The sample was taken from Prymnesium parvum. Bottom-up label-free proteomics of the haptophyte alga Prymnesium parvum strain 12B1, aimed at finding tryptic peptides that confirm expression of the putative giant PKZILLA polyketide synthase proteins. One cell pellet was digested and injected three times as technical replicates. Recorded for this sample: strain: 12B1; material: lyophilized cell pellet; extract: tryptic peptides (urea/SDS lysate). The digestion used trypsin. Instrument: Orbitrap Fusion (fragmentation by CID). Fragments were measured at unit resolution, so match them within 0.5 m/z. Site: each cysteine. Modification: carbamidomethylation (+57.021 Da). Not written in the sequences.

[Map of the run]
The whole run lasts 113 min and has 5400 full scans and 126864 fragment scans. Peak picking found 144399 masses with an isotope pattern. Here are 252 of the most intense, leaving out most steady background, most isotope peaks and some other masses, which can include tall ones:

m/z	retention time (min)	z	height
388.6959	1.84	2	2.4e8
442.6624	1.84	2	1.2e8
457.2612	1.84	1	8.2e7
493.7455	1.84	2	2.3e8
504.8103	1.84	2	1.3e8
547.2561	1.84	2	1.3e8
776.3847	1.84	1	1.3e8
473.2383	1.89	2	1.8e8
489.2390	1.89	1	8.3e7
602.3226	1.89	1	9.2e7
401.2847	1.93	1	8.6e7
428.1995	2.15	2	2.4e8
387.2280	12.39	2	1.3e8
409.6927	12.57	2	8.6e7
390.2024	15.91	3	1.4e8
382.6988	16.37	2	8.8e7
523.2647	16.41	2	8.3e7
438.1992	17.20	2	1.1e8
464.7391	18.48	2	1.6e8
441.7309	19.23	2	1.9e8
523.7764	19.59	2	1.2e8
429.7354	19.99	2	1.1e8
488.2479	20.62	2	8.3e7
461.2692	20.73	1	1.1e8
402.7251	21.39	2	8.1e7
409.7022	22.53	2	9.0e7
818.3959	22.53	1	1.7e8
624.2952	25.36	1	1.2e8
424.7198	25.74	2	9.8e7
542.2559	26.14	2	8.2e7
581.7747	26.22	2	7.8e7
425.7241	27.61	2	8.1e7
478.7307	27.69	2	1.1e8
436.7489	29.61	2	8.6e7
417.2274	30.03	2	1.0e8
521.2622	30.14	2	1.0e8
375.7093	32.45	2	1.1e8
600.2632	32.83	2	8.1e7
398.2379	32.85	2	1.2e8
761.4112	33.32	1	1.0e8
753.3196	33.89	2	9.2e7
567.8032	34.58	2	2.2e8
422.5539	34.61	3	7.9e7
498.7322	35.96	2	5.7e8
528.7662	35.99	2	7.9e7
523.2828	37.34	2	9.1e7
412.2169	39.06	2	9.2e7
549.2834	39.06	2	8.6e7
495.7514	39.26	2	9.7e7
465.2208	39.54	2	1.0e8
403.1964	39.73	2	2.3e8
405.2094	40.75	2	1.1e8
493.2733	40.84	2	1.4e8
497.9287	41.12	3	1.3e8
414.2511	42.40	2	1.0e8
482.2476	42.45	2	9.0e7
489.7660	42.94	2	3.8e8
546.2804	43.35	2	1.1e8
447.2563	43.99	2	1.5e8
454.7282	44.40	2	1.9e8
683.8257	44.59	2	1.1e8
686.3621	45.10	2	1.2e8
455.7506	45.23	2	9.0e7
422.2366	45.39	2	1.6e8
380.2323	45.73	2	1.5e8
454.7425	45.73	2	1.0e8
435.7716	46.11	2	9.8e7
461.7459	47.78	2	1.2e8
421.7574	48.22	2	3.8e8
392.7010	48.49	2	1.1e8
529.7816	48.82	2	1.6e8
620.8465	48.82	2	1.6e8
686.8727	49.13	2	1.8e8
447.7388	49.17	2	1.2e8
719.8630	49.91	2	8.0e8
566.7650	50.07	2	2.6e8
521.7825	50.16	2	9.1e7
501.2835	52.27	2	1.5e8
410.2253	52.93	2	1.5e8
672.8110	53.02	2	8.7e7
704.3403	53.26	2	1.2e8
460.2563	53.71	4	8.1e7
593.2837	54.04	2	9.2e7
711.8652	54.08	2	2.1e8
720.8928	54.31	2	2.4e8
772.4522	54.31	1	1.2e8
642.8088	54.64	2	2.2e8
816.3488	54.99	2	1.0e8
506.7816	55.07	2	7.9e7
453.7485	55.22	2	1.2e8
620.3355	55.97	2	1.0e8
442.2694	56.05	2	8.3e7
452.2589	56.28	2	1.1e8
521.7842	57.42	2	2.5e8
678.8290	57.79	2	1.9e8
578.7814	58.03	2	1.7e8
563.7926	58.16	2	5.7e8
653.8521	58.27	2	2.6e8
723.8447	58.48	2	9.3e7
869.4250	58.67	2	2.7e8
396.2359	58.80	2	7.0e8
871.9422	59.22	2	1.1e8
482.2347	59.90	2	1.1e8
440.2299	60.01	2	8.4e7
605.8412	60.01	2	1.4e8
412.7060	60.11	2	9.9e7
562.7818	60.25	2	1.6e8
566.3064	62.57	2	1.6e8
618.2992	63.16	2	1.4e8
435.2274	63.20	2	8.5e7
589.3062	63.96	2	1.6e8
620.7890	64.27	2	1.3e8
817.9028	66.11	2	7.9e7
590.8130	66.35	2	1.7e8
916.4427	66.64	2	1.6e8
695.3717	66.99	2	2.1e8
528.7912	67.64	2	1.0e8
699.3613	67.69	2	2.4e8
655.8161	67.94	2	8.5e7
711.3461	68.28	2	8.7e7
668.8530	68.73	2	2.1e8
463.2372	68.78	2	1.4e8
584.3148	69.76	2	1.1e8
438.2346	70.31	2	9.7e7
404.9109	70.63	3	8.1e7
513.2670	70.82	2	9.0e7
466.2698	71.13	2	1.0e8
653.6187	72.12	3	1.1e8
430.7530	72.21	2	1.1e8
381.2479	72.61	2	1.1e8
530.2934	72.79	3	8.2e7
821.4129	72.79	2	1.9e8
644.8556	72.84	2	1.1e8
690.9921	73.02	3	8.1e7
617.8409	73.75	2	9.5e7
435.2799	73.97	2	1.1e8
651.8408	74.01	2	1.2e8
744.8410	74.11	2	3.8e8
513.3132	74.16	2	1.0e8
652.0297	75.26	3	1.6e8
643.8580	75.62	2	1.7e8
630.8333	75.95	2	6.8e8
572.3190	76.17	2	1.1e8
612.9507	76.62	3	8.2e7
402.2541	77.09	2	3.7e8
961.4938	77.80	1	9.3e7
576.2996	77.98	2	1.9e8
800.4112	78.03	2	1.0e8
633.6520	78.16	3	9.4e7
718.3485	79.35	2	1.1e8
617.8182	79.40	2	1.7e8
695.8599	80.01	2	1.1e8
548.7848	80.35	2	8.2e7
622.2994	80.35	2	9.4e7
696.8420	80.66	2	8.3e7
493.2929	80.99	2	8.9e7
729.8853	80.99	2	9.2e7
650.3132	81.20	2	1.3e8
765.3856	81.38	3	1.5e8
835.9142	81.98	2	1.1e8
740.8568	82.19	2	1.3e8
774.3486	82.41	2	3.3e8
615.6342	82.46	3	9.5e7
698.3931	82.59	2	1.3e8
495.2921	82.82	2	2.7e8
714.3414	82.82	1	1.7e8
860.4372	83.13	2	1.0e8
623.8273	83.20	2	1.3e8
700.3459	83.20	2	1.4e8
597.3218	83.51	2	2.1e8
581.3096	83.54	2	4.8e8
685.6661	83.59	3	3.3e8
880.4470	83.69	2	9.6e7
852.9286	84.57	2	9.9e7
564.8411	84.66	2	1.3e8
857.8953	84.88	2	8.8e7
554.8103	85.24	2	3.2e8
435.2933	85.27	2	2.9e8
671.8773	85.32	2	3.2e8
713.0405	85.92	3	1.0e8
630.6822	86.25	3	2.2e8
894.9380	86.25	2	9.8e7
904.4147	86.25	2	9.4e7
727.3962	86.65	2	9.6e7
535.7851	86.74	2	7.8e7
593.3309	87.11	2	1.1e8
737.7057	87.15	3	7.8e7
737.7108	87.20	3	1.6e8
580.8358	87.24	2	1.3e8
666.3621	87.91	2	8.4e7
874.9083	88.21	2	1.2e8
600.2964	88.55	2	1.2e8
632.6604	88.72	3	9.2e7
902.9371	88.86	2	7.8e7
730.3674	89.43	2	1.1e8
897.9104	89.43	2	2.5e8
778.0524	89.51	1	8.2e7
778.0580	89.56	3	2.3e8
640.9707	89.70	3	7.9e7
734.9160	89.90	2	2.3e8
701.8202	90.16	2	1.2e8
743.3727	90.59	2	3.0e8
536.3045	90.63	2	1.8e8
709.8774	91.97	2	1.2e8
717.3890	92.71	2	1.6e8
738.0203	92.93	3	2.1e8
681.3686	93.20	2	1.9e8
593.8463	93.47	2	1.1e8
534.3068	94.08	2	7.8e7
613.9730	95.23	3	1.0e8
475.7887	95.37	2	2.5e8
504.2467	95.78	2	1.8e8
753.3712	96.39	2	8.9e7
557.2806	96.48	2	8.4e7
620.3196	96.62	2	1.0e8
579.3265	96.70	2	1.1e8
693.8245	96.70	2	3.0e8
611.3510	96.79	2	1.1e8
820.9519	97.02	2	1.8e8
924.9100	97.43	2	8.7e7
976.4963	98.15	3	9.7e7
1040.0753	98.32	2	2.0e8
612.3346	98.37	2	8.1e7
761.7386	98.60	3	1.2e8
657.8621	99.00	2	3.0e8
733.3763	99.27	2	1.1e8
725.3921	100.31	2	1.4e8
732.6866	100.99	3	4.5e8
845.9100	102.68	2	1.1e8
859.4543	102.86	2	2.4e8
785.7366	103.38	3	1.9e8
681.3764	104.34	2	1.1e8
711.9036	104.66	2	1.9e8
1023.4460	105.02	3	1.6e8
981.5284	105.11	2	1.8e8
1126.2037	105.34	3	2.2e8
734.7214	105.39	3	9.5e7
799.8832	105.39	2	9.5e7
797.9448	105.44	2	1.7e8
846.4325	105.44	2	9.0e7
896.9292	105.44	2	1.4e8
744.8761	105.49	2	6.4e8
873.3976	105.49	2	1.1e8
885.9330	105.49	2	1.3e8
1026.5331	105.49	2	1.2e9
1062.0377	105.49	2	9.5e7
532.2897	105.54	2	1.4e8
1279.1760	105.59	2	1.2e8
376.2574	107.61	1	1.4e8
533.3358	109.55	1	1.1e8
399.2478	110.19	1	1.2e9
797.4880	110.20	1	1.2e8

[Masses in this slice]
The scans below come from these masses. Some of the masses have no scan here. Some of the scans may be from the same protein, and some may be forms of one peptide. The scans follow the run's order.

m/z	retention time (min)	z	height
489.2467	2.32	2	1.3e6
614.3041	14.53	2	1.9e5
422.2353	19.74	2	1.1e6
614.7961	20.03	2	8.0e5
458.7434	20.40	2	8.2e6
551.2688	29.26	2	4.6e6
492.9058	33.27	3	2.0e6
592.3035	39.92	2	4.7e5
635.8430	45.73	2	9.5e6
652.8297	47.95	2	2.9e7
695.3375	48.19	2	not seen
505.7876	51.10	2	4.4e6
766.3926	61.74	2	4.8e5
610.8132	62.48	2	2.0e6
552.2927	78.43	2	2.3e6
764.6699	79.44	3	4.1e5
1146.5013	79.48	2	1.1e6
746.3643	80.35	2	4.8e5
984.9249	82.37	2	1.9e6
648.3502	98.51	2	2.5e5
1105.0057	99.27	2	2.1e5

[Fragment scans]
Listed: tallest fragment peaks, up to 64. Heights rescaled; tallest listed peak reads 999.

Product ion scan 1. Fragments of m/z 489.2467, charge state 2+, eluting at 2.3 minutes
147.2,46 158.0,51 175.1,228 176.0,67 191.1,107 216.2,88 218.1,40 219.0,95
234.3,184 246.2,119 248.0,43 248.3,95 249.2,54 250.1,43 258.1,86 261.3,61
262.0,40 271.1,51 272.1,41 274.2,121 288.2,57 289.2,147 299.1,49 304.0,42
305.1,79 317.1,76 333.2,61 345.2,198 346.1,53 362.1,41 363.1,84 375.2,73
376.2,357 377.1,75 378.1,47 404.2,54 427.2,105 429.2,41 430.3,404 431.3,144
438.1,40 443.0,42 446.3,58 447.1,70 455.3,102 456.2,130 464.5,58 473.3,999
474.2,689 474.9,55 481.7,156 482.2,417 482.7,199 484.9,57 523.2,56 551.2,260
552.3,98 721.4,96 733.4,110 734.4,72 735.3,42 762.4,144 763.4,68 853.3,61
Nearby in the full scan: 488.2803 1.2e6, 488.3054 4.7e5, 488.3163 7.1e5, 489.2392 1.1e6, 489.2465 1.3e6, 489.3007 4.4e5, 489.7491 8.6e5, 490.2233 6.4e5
Likeliest peptide: no reliable match

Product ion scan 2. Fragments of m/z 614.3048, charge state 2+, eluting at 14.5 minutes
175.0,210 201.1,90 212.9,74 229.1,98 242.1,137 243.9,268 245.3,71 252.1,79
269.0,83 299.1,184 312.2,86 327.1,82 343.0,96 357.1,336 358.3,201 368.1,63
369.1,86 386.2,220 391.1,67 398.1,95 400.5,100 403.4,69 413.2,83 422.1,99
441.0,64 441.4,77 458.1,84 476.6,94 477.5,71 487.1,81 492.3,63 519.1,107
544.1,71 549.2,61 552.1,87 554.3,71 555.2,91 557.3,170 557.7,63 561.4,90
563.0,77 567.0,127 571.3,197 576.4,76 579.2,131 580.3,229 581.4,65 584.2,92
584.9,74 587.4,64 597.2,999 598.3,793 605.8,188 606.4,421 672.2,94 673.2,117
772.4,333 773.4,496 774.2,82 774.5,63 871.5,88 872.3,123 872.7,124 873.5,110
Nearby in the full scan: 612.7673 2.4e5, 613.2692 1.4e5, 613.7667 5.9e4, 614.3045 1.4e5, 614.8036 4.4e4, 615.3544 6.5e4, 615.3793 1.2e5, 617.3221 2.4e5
Likeliest peptide: no reliable match

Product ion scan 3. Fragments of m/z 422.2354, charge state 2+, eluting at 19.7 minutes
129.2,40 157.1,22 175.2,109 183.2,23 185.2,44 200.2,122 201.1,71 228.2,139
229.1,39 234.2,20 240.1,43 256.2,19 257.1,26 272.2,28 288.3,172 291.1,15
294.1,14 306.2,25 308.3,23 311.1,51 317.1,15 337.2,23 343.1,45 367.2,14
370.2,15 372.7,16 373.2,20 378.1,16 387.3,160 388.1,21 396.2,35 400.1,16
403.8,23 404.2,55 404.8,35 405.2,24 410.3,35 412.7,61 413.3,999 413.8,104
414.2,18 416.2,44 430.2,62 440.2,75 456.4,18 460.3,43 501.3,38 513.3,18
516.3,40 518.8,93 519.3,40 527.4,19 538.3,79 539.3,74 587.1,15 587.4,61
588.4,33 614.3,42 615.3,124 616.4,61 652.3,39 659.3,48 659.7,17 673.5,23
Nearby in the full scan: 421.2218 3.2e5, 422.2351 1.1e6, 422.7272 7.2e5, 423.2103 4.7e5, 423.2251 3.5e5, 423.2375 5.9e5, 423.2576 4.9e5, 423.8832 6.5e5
Likeliest peptide: ALASASAPR, uncertain / AEAAAAALR, uncertain
The evidence is split between these peptides.
From: DUF2421 domain-containing protein (AB1Y20_002865, A0AB34JBU1), if the peptide is right
Annotation for the leading candidate: 175.2 = y1; 185.2 = b2; 228.2 = a3; 272.2 = y2; 396.2 = b5-H2O; 413.3 = p-H2O²⁺; 430.2 = y4; 659.3 = y7

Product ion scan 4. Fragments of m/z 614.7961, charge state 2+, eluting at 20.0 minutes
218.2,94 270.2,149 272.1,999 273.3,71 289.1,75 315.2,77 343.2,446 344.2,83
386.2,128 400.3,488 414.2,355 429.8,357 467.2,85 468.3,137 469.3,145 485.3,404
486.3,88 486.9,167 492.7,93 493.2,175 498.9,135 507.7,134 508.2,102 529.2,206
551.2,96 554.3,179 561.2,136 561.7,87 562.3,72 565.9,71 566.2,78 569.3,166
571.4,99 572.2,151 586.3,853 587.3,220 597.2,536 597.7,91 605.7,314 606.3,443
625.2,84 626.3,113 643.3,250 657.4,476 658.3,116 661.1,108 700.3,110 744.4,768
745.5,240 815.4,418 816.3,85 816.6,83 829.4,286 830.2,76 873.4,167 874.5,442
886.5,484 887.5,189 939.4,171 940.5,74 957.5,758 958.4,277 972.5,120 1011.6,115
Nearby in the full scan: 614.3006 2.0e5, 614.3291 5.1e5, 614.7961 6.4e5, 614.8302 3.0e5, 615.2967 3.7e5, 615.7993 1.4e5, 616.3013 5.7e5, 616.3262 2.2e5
Likeliest peptide: VDQAASAGEGAPR, secure
From: Uncharacterized protein (AB1Y20_021641, A0AB34JKR6)
Annotation: 272.1 = y2; 315.2 = a3; 343.2 = y3 or b3; 386.2 = a4; 400.3 = y4; 414.2 = b4; 467.2 = b5-H2O; 468.3 = b5-NH3; 485.3 = b5; 486.3 = b5 13C; 529.2 = y5; 554.3 = b6-H2O; 569.3 = y6-NH3; 572.2 = b6; 586.3 = y6; 587.3 = y6 13C; 605.7 = p-H2O²⁺; 626.3 = b7-NH3; 643.3 = b7; 657.4 = y7; 658.3 = y7 13C; 700.3 = b8; 744.4 = y8; 745.5 = y8 13C; 815.4 = y9; 816.3 = y9 13C; 829.4 = b9; 830.2 = b9 13C; 886.5 = y10; 887.5 = y10 13C; 939.4 = b11-H2O; 957.5 = b11; 958.4 = b11 13C

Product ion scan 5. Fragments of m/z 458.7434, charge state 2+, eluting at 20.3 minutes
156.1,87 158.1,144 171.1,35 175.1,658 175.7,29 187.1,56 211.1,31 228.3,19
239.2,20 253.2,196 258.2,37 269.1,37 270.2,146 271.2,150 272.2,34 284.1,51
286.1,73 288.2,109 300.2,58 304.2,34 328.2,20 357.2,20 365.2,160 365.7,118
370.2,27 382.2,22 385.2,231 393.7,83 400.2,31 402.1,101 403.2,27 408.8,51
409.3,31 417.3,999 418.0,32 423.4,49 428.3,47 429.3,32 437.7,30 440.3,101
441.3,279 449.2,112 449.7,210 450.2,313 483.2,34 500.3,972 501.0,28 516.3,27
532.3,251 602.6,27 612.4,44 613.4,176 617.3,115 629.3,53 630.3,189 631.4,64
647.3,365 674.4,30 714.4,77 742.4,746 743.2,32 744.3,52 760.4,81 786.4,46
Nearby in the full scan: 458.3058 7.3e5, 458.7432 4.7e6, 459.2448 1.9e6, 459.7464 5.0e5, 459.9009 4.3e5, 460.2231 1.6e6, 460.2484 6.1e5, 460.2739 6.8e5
Likeliest peptide: no peptide assigned

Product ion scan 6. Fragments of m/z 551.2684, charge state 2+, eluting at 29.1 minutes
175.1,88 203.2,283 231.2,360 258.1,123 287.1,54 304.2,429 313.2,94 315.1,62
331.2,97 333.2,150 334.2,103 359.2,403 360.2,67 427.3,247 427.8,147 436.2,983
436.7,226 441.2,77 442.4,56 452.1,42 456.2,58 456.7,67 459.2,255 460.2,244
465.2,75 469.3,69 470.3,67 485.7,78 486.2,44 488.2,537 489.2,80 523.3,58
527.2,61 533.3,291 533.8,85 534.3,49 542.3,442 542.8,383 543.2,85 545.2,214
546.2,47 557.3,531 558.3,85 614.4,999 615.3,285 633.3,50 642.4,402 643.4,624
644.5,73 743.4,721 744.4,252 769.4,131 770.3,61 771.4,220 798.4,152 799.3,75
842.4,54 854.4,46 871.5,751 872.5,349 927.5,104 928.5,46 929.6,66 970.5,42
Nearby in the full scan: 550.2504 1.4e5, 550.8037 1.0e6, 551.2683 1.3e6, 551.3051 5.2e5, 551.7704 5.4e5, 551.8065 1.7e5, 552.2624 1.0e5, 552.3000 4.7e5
Likeliest peptide: MVQEGPGVER, secure
From: Plastid division protein FtsZ (AB1Y20_001386, A0AB34KD90)
Annotation: 175.1 = y1; 203.2 = a2; 231.2 = b2; 287.1 = y2-NH3; 304.2 = y2; 331.2 = a3; 359.2 = b3; 360.2 = b3 13C; 427.3 = y8-H2O²⁺; 436.2 = y8²⁺; 485.7 = y9²⁺; 488.2 = b4; 489.2 = b4 13C; 527.2 = b5-H2O; 542.3 = p-H2O²⁺; 545.2 = b5; 546.2 = b5 13C; 557.3 = y5; 558.3 = y5 13C; 614.4 = y6; 615.3 = y6 13C; 642.4 = b6; 743.4 = y7; 744.4 = y7 13C; 798.4 = b8; 799.3 = b8 13C; 854.4 = y8-NH3; 871.5 = y8; 872.5 = y8 13C; 927.5 = b9; 928.5 = b9 13C; 970.5 = y9

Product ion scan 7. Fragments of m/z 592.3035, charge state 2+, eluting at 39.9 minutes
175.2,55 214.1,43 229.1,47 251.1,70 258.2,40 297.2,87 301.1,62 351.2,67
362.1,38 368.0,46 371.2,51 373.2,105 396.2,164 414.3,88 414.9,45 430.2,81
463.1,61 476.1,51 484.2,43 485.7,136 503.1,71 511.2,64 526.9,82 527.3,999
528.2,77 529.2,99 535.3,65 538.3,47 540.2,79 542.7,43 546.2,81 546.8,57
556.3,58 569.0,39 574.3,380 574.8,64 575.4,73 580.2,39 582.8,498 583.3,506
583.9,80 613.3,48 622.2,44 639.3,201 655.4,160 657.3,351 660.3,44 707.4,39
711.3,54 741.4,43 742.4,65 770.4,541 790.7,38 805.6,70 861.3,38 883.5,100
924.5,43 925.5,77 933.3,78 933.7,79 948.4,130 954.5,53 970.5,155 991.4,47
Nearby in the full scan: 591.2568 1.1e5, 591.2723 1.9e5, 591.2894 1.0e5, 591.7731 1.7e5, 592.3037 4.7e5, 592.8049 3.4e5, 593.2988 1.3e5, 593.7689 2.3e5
Likeliest peptide: GGVSIDQPGPTR, secure
From: Uncharacterized protein (AB1Y20_021641, A0AB34JKR6)
Annotation: 175.2 = y1; 214.1 = b3; 258.2 = y2-H2O; 301.1 = b4; 373.2 = y3; 396.2 = b5-H2O; 414.3 = b5; 430.2 = y4; 485.7 = y9²⁺; 511.2 = b6-H2O; 527.3 = y5; 528.2 = y5 13C; 529.2 = b6; 535.3 = y10²⁺; 583.3 = p-H2O²⁺; 639.3 = b7-H2O; 655.4 = y6; 657.3 = b7; 770.4 = y7; 883.5 = y8; 970.5 = y9; 991.4 = b11-H2O

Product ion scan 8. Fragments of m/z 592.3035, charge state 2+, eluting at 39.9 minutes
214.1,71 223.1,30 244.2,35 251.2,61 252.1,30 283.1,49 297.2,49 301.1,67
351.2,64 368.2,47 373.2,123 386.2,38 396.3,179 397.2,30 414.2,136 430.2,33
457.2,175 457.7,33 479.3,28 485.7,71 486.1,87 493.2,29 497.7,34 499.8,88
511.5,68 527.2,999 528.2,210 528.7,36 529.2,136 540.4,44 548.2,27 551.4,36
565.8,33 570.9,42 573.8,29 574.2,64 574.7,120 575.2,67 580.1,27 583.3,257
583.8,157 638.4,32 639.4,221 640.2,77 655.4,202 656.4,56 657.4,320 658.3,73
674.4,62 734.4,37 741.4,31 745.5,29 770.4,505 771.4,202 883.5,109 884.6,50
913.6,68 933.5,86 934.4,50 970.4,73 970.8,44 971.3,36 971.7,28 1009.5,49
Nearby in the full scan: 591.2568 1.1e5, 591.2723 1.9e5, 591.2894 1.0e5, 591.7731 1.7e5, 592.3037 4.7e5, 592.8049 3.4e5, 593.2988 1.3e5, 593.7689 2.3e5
The same precursor as scan 7 and at about the same time. The peaks in common include that scan's y3, y4, y5, y6, y7, y8, y9 and y9²⁺.
Likeliest peptide: GGVSIDQPGPTR, secure
From: Uncharacterized protein (AB1Y20_021641, A0AB34JKR6)
Annotation: 214.1 = b3; 283.1 = b4-H2O; 301.1 = b4; 373.2 = y3; 386.2 = a5; 396.3 = b5-H2O; 414.2 = b5; 430.2 = y4; 486.1 = y9²⁺; 527.2 = y5; 528.2 = y5 13C; 583.3 = p-H2O²⁺; 638.4 = y6-NH3; 639.4 = b7-H2O; 655.4 = y6; 656.4 = y6 13C; 657.4 = b7; 658.3 = b7 13C; 770.4 = y7; 771.4 = y7 13C; 883.5 = y8; 884.6 = y8 13C; 970.4 = y9; 1009.5 = b11

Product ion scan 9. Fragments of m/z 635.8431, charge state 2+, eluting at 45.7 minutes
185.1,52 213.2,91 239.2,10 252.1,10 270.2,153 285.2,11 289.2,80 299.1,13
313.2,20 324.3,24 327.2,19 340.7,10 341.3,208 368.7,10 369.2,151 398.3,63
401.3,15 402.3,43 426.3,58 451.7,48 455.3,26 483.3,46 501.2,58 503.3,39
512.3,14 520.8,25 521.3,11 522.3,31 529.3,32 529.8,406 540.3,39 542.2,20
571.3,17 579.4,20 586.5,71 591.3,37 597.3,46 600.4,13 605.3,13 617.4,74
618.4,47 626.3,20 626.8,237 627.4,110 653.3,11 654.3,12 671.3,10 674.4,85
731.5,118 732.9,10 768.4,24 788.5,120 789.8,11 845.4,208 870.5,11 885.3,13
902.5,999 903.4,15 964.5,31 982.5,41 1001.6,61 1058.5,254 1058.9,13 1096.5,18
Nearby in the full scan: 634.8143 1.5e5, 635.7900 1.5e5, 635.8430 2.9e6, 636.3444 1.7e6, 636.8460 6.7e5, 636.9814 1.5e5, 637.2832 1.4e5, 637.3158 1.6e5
Likeliest peptide: VIGVGGGGGNTLNR, secure
From: Plastid division protein FtsZ (AB1Y20_001386, A0AB34KD90)
Annotation: 185.1 = a2; 213.2 = b2; 270.2 = b3; 289.2 = y2; 341.3 = a4; 369.2 = b4; 398.3 = a5; 402.3 = y3; 426.3 = b5; 451.7 = y10²⁺; 455.3 = a6; 483.3 = b6; 501.2 = y11²⁺; 503.3 = y4; 520.8 = y12-H2O²⁺; 522.3 = b7-H2O; 529.8 = y12²⁺; 540.3 = b7; 579.4 = b8-H2O; 586.5 = y13²⁺; 597.3 = b8; 617.4 = y5; 626.8 = p-H2O²⁺; 654.3 = b9; 674.4 = y6; 731.5 = y7; 768.4 = b10; 788.5 = y8; 845.4 = y9; 902.5 = y10; 903.4 = y10 13C; 964.5 = b12-H2O; 982.5 = b12; 1001.6 = y11; 1058.5 = y12; 1096.5 = b13

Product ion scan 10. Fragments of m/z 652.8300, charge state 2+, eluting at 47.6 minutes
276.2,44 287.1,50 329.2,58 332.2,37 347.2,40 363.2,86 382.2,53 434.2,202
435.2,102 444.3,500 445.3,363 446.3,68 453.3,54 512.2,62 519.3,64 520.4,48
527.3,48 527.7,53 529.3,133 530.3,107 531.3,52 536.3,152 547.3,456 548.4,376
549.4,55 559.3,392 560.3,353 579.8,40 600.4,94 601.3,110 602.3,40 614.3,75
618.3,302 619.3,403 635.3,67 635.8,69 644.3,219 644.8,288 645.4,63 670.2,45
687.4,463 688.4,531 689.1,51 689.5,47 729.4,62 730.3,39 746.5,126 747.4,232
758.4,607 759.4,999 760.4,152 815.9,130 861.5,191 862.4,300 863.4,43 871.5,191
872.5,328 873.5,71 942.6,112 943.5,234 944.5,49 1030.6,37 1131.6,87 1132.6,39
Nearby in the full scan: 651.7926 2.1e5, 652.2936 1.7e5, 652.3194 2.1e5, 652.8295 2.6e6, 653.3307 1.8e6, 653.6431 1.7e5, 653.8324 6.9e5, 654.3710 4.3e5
Likeliest peptide: no peptide assigned

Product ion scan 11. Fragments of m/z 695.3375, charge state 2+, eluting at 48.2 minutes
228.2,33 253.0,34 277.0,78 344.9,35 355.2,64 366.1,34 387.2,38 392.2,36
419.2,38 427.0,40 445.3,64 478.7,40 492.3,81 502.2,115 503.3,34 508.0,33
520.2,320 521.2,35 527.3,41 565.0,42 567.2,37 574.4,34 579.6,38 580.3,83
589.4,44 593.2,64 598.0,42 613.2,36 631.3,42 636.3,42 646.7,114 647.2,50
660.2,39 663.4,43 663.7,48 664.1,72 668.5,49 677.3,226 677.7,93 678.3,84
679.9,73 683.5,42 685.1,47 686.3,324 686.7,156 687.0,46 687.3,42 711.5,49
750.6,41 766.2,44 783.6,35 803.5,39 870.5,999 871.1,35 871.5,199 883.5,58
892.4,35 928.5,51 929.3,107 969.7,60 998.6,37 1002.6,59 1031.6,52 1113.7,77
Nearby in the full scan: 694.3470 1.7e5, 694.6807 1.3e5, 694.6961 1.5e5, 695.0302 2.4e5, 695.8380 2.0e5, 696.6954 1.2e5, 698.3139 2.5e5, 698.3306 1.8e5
Likeliest peptide: FEDGAPAQSQLAR, secure
From: Uncharacterized protein (AB1Y20_003975, A0AB34J8F4)
Annotation: 228.2 = y2-H2O; 277.0 = b2; 392.2 = b3; 492.3 = a5; 502.2 = b5-H2O; 503.3 = b5-H2O 13C; 520.2 = b5; 521.2 = b5 13C; 574.4 = y5; 686.3 = p-H2O²⁺; 870.5 = y8; 998.6 = y10; 1031.6 = b10; 1113.7 = y11

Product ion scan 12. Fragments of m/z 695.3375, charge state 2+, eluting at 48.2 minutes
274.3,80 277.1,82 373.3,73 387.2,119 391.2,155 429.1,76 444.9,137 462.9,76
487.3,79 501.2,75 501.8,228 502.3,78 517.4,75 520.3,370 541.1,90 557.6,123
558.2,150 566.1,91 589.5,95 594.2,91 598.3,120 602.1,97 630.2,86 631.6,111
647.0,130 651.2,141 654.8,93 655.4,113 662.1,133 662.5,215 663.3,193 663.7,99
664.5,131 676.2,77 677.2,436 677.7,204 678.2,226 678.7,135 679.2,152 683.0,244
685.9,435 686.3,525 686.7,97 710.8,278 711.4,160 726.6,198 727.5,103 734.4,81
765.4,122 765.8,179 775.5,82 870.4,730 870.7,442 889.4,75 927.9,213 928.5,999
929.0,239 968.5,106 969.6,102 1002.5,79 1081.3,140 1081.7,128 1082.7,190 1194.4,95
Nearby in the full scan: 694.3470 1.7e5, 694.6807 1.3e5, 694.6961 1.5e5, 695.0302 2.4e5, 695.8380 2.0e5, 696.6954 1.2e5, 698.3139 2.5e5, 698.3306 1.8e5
Same precursor as scan 11 and at about the same time. The peaks in common include that scan's b2, b5 and y8.
Likeliest peptide: FEDGAPAQSQLAR, probable
From: Uncharacterized protein (AB1Y20_003975, A0AB34J8F4)
Annotation: 277.1 = b2; 487.3 = y4; 502.3 = b5-H2O; 520.3 = b5; 557.6 = y11²⁺; 686.3 = p-H2O²⁺; 870.4 = y8

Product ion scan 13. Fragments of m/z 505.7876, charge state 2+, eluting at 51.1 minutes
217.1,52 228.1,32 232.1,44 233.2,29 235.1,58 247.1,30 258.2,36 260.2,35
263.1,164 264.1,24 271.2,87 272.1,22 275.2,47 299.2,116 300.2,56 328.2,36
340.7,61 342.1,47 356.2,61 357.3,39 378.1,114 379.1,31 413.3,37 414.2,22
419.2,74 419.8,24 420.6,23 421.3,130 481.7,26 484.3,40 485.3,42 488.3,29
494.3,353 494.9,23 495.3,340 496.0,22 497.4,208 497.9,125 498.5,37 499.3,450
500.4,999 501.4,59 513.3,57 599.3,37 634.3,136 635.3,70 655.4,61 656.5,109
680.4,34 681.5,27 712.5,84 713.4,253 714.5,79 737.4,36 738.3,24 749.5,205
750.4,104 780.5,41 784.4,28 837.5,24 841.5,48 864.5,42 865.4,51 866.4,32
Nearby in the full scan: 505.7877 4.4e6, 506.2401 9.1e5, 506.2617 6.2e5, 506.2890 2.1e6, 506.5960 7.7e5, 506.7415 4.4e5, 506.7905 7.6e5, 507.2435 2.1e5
Likeliest peptide: GLGAGGVPAVGR, secure
From: Plastid division protein FtsZ (AB1Y20_001386, A0AB34KD90)
Annotation: 228.1 = b3; 232.1 = y2; 271.2 = a4; 299.2 = b4; 356.2 = b5; 413.3 = b6; 484.3 = a7; 494.3 = b7-H2O; 499.3 = y5; 655.4 = y7; 680.4 = b9; 712.5 = y8

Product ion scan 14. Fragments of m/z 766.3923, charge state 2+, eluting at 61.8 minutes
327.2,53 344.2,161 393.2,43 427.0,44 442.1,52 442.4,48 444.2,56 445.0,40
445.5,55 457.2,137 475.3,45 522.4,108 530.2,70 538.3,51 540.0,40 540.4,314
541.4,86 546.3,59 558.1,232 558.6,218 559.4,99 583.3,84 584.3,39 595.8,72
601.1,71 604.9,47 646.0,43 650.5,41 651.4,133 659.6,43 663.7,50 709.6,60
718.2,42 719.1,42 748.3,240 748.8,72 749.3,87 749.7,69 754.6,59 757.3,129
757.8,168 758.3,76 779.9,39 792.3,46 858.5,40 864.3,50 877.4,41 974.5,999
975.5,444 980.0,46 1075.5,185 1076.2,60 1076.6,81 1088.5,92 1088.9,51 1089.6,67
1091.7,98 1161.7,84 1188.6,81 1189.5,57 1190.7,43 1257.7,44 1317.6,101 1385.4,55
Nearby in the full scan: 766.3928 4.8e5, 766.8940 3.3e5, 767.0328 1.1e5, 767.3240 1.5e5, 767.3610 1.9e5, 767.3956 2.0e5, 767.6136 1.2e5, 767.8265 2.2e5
Likeliest peptide: TIELTPESSVEAQK, secure
From: tRNA-guanine(15) transglycosylase-like domain-containing protein (AB1Y20_012474, A0AB34IIJ3)
Annotation: 344.2 = b3; 457.2 = b4; 475.3 = y4; 530.2 = a5; 538.3 = y10²⁺; 540.4 = b5-H2O; 541.4 = b5-H2O 13C; 558.1 = b5; 748.3 = y7; 757.3 = p-H2O²⁺; 877.4 = y8; 974.5 = y9; 975.5 = y9 13C; 1075.5 = y10; 1188.6 = y11; 1189.5 = y11 13C; 1257.7 = b12; 1317.6 = y12

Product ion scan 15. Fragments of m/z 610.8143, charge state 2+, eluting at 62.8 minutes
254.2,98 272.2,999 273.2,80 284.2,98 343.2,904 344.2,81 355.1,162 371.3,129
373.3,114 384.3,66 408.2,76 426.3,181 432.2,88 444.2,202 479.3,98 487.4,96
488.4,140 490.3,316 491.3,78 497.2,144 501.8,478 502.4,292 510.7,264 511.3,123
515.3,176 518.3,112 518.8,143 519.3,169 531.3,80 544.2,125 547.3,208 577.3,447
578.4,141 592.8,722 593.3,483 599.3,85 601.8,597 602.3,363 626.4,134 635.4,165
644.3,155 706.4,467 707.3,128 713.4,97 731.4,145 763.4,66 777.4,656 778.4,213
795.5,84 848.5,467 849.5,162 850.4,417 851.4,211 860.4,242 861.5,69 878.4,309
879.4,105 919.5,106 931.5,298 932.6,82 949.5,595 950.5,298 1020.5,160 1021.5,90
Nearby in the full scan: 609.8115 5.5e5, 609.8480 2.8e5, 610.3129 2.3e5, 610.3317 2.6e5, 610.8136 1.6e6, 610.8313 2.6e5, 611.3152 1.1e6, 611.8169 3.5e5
Likeliest peptide: LSTAAAESFAPR, secure
From: PH domain-containing protein (AB1Y20_013523, A0AB34II38)
Annotation: 254.2 = y2-H2O; 272.2 = y2; 284.2 = b3-H2O; 343.2 = y3; 355.1 = b4-H2O; 373.3 = b4; 426.3 = b5-H2O; 444.2 = b5; 487.4 = a6; 490.3 = y4; 491.3 = y4 13C; 515.3 = b6; 577.3 = y5; 578.4 = y5 13C; 601.8 = p-H2O²⁺; 626.4 = b7-H2O; 644.3 = b7; 706.4 = y6; 707.3 = y6 13C; 713.4 = b8-H2O; 731.4 = b8; 777.4 = y7; 778.4 = y7 13C; 848.5 = y8; 849.5 = y8 13C; 860.4 = b9-H2O; 861.5 = b9-H2O 13C; 878.4 = b9; 879.4 = b9 13C; 919.5 = y9; 931.5 = b10-H2O; 932.6 = b10-H2O 13C; 949.5 = b10; 950.5 = b10 13C; 1020.5 = y10; 1021.5 = y10 13C

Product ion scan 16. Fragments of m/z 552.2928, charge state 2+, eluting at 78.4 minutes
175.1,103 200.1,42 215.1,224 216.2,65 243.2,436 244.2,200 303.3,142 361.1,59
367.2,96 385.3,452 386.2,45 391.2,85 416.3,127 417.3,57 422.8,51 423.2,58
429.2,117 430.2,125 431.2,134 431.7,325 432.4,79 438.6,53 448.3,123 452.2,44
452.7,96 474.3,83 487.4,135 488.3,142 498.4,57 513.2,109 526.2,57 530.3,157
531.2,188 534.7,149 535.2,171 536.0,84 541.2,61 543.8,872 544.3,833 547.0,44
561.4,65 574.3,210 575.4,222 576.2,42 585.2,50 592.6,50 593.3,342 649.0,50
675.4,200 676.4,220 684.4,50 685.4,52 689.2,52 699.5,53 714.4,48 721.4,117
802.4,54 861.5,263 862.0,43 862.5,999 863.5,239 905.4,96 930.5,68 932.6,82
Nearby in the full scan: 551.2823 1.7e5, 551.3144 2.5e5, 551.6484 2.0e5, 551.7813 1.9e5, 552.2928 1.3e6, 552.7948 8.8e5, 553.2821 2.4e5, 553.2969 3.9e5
Likeliest peptide: LEWTSALQR, secure
From: PH domain-containing protein (AB1Y20_013523, A0AB34II38)
Annotation: 175.1 = y1; 215.1 = a2; 243.2 = b2; 303.3 = y2; 416.3 = y3; 429.2 = b3; 431.2 = y7²⁺; 487.4 = y4; 530.3 = b4; 543.8 = p-H2O²⁺; 574.3 = y5; 675.4 = y6; 861.5 = y7

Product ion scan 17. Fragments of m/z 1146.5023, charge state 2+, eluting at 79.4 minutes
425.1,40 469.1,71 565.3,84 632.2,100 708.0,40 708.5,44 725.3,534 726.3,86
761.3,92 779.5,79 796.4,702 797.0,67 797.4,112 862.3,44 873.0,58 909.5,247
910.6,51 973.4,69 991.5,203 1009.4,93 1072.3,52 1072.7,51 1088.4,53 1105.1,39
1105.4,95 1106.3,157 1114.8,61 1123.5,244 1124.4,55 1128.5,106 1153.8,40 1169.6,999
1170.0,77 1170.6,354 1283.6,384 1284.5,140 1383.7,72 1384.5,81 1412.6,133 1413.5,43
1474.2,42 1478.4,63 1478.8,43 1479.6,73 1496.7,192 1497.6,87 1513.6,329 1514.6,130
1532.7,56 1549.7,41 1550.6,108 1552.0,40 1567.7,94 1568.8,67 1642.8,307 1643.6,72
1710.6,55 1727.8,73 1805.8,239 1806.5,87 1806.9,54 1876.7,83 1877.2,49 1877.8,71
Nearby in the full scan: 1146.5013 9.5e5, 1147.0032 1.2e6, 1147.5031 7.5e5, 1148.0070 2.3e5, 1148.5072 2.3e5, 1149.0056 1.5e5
Likeliest peptide: SGTGIAYETENPYLACSSESR, secure
From: Peptidase C1A papain C-terminal domain-containing protein (AB1Y20_021412, A0AB34JL53)
Annotation: 469.1 = b6-H2O; 565.3 = y5; 632.2 = b7-H2O; 725.3 = y6; 726.3 = y6 13C; 761.3 = b8-H2O; 779.5 = b8; 796.4 = y7; 862.3 = b9-H2O; 909.5 = y8; 910.6 = y8 13C; 991.5 = b10-H2O; 1009.4 = b10; 1072.3 = y9; 1105.4 = b11-H2O; 1123.5 = b11; 1124.4 = b11 13C; 1169.6 = y10; 1283.6 = y11; 1284.5 = y11 13C; 1383.7 = b13; 1412.6 = y12; 1413.5 = y12 13C; 1478.8 = b14-H2O; 1479.6 = b14-NH3; 1496.7 = b14; 1497.6 = b14 13C; 1513.6 = y13; 1514.6 = y13 13C; 1549.7 = b15-H2O; 1550.6 = b15-NH3; 1567.7 = b15; 1568.8 = b15 13C; 1642.8 = y14; 1643.6 = y14 13C; 1727.8 = b16; 1805.8 = y15; 1876.7 = y16

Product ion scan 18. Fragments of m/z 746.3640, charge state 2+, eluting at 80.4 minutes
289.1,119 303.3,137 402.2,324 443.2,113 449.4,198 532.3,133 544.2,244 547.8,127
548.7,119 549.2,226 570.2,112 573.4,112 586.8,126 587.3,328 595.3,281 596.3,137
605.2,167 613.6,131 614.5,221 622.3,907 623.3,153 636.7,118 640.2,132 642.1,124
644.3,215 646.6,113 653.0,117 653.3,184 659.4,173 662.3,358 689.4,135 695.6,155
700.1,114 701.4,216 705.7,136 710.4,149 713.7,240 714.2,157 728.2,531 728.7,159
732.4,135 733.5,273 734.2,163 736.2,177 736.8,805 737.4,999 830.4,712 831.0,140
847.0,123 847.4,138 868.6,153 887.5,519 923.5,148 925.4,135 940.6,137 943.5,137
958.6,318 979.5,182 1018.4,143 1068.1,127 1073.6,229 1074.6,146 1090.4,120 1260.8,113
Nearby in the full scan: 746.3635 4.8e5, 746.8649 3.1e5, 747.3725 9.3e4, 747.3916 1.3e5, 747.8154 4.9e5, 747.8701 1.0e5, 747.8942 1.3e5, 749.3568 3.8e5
Likeliest peptide: SVMTDAGPALM(ox)GIGR, secure
From: Plastid division protein FtsZ (AB1Y20_001386, A0AB34KD90)
Annotation: 402.2 = y4; 532.3 = y5-NH3; 549.2 = y5; 587.3 = b6-H2O; 605.2 = b6; 644.3 = b7-H2O or y6-H2O; 653.3 = y13²⁺; 662.3 = y6 or b7; 733.5 = y7; 737.4 = p-H2O²⁺; 830.4 = y8 or b9; 887.5 = y9; 943.5 = b10; 958.6 = y10; 1073.6 = y11; 1074.6 = y11 13C; 1090.4 = b11; 1260.8 = b13

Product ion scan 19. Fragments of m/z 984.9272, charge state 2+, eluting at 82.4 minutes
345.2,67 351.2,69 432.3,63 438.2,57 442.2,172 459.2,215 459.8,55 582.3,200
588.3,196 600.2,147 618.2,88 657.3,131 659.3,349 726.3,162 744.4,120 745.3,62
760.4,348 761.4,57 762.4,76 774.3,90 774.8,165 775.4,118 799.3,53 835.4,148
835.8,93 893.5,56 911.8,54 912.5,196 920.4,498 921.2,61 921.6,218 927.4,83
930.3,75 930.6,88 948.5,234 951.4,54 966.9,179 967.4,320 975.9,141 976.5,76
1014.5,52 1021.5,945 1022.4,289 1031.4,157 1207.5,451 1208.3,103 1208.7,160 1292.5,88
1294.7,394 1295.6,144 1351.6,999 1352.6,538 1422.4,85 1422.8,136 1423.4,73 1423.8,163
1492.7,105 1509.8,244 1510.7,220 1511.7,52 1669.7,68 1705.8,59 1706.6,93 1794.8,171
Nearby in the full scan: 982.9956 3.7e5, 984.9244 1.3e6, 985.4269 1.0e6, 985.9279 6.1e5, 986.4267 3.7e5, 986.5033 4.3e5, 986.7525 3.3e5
Likeliest peptide: EGICSAGSWTCTAENVAR, secure
From: Peptidase C1A papain C-terminal domain-containing protein (AB1Y20_021412, A0AB34JL53)
Annotation: 345.2 = y3; 432.3 = a4; 442.2 = b4-H2O or y4-NH3; 459.2 = y4; 588.3 = y5; 600.2 = b6-H2O; 618.2 = b6; 657.3 = b7-H2O; 659.3 = y6; 744.4 = b8-H2O; 745.3 = b8-H2O 13C; 760.4 = y7; 761.4 = y7 13C; 762.4 = b8; 835.4 = y15²⁺; 920.4 = y8; 930.6 = b9-H2O; 948.5 = b9; 975.9 = p-H2O²⁺; 1021.5 = y9; 1022.4 = y9 13C; 1031.4 = b10-H2O; 1207.5 = y10; 1292.5 = b12-H2O; 1294.7 = y11; 1295.6 = y11 13C; 1351.6 = y12; 1352.6 = y12 13C; 1422.8 = y13; 1492.7 = b14-H2O or y14-NH3; 1509.8 = y14; 1669.7 = y15; 1705.8 = b16-H2O; 1706.6 = b16-NH3; 1794.8 = b17

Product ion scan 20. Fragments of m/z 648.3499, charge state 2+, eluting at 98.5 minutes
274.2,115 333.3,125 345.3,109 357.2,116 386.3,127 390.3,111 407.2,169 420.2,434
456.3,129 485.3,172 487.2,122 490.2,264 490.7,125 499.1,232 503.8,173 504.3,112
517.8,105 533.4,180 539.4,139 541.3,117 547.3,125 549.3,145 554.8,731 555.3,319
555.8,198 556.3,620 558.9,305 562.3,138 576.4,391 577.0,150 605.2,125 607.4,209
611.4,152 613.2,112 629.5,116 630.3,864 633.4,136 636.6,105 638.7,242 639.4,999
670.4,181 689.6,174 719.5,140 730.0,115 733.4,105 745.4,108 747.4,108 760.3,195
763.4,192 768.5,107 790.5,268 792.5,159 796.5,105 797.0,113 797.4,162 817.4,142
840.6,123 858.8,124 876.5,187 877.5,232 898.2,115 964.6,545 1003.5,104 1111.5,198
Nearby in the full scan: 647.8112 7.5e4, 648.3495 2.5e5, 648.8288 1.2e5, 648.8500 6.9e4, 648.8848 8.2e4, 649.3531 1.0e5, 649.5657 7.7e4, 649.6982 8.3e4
Likeliest peptide: ALFSSTGVISWK, secure
From: PH domain-containing protein (AB1Y20_013523, A0AB34II38)
Annotation: 333.3 = y2; 345.3 = y6²⁺; 420.2 = y3; 533.4 = y4; 556.3 = y10²⁺; 607.4 = b6; 639.4 = p-H2O²⁺; 689.6 = y6; 745.4 = b8-H2O; 763.4 = b8; 790.5 = y7; 876.5 = b9; 877.5 = y8; 964.6 = y9; 1111.5 = y10

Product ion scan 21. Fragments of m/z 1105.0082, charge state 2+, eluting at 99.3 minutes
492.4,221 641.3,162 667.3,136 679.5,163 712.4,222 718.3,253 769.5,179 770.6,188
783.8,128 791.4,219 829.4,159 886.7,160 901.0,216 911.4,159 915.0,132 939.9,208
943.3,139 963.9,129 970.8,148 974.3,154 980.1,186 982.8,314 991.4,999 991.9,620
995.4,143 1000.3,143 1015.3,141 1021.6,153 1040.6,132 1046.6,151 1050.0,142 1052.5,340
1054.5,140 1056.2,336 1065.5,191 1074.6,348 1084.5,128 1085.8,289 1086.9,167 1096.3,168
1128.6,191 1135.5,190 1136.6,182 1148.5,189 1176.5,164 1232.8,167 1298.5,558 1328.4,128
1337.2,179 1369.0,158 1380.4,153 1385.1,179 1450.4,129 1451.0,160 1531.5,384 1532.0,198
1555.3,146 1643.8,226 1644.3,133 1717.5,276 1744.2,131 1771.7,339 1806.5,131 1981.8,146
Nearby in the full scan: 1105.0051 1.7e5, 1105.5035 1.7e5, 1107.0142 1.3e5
Likeliest peptide: VQPLQLTMYSDYSTDYER, probable
From: Fatty acid hydroxylase domain-containing protein (AB1Y20_015615, A0AB34JYX6)
Annotation: 679.5 = b6; 911.4 = b8; 991.4 = y16²⁺; 1046.6 = a9 or y17-H2O²⁺; 1074.6 = b9; 1096.3 = p-H2O²⁺; 1135.5 = y9; 1298.5 = y10; 1643.8 = y13; 1771.7 = y14; 1981.8 = y16

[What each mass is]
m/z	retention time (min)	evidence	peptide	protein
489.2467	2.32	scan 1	no label	-
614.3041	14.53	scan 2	no label	-
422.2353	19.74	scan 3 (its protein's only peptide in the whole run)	ALASASAPR (uncertain)	DUF2421 domain-containing protein (A0AB34JBU1), if the peptide is right (rests on one peptide)
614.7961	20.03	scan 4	VDQAASAGEGAPR	Uncharacterized protein (A0AB34JKR6)
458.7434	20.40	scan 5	no label	-
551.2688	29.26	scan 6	MVQEGPGVER	Plastid division protein FtsZ (A0AB34KD90)
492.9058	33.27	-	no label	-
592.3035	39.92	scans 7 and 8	GGVSIDQPGPTR	Uncharacterized protein (A0AB34JKR6)
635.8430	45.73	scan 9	VIGVGGGGGNTLNR	Plastid division protein FtsZ (A0AB34KD90)
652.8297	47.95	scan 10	no label	-
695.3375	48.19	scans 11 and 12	FEDGAPAQSQLAR	Uncharacterized protein (A0AB34J8F4)
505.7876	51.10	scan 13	GLGAGGVPAVGR	Plastid division protein FtsZ (A0AB34KD90)
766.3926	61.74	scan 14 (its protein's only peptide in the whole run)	TIELTPESSVEAQK	tRNA-guanine(15) transglycosylase-like domain-containing protein (A0AB34IIJ3) (rests on one peptide)
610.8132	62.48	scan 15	LSTAAAESFAPR	PH domain-containing protein (A0AB34II38)
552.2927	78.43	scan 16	LEWTSALQR	PH domain-containing protein (A0AB34II38)
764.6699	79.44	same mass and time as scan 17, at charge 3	SGTGIAYETENPYLACSSESR	Peptidase C1A papain C-terminal domain-containing protein (A0AB34JL53)
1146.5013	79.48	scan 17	SGTGIAYETENPYLACSSESR	Peptidase C1A papain C-terminal domain-containing protein (A0AB34JL53)
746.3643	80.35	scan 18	SVMTDAGPALM(ox)GIGR	Plastid division protein FtsZ (A0AB34KD90)
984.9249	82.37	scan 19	EGICSAGSWTCTAENVAR	Peptidase C1A papain C-terminal domain-containing protein (A0AB34JL53)
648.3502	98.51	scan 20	ALFSSTGVISWK	PH domain-containing protein (A0AB34II38)
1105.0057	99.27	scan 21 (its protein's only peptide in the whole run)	VQPLQLTMYSDYSTDYER	Fatty acid hydroxylase domain-containing protein (A0AB34JYX6) (rests on one peptide)

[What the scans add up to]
- Scans 4, 7 and 8: 2 peptides of Uncharacterized protein (AB1Y20_021641, A0AB34JKR6). These scans cover residues 53-64 and 184-196 of its 266 residues.
- Scans 6, 9, 13 and 18: 4 peptides of Plastid division protein FtsZ (AB1Y20_001386, A0AB34KD90). These scans cover residues 66-89, 123-134 and 271-285 of its 420 residues.
- Scans 15, 16 and 20: 3 peptides of PH domain-containing protein (AB1Y20_013523, A0AB34II38). These scans cover residues 25-36, 116-124 and 164-175 of its 328 residues.
- Scans 17 and 19: 2 peptides of Peptidase C1A papain C-terminal domain-containing protein (AB1Y20_021412, A0AB34JL53). These scans cover residues 143-181 of its 331 residues.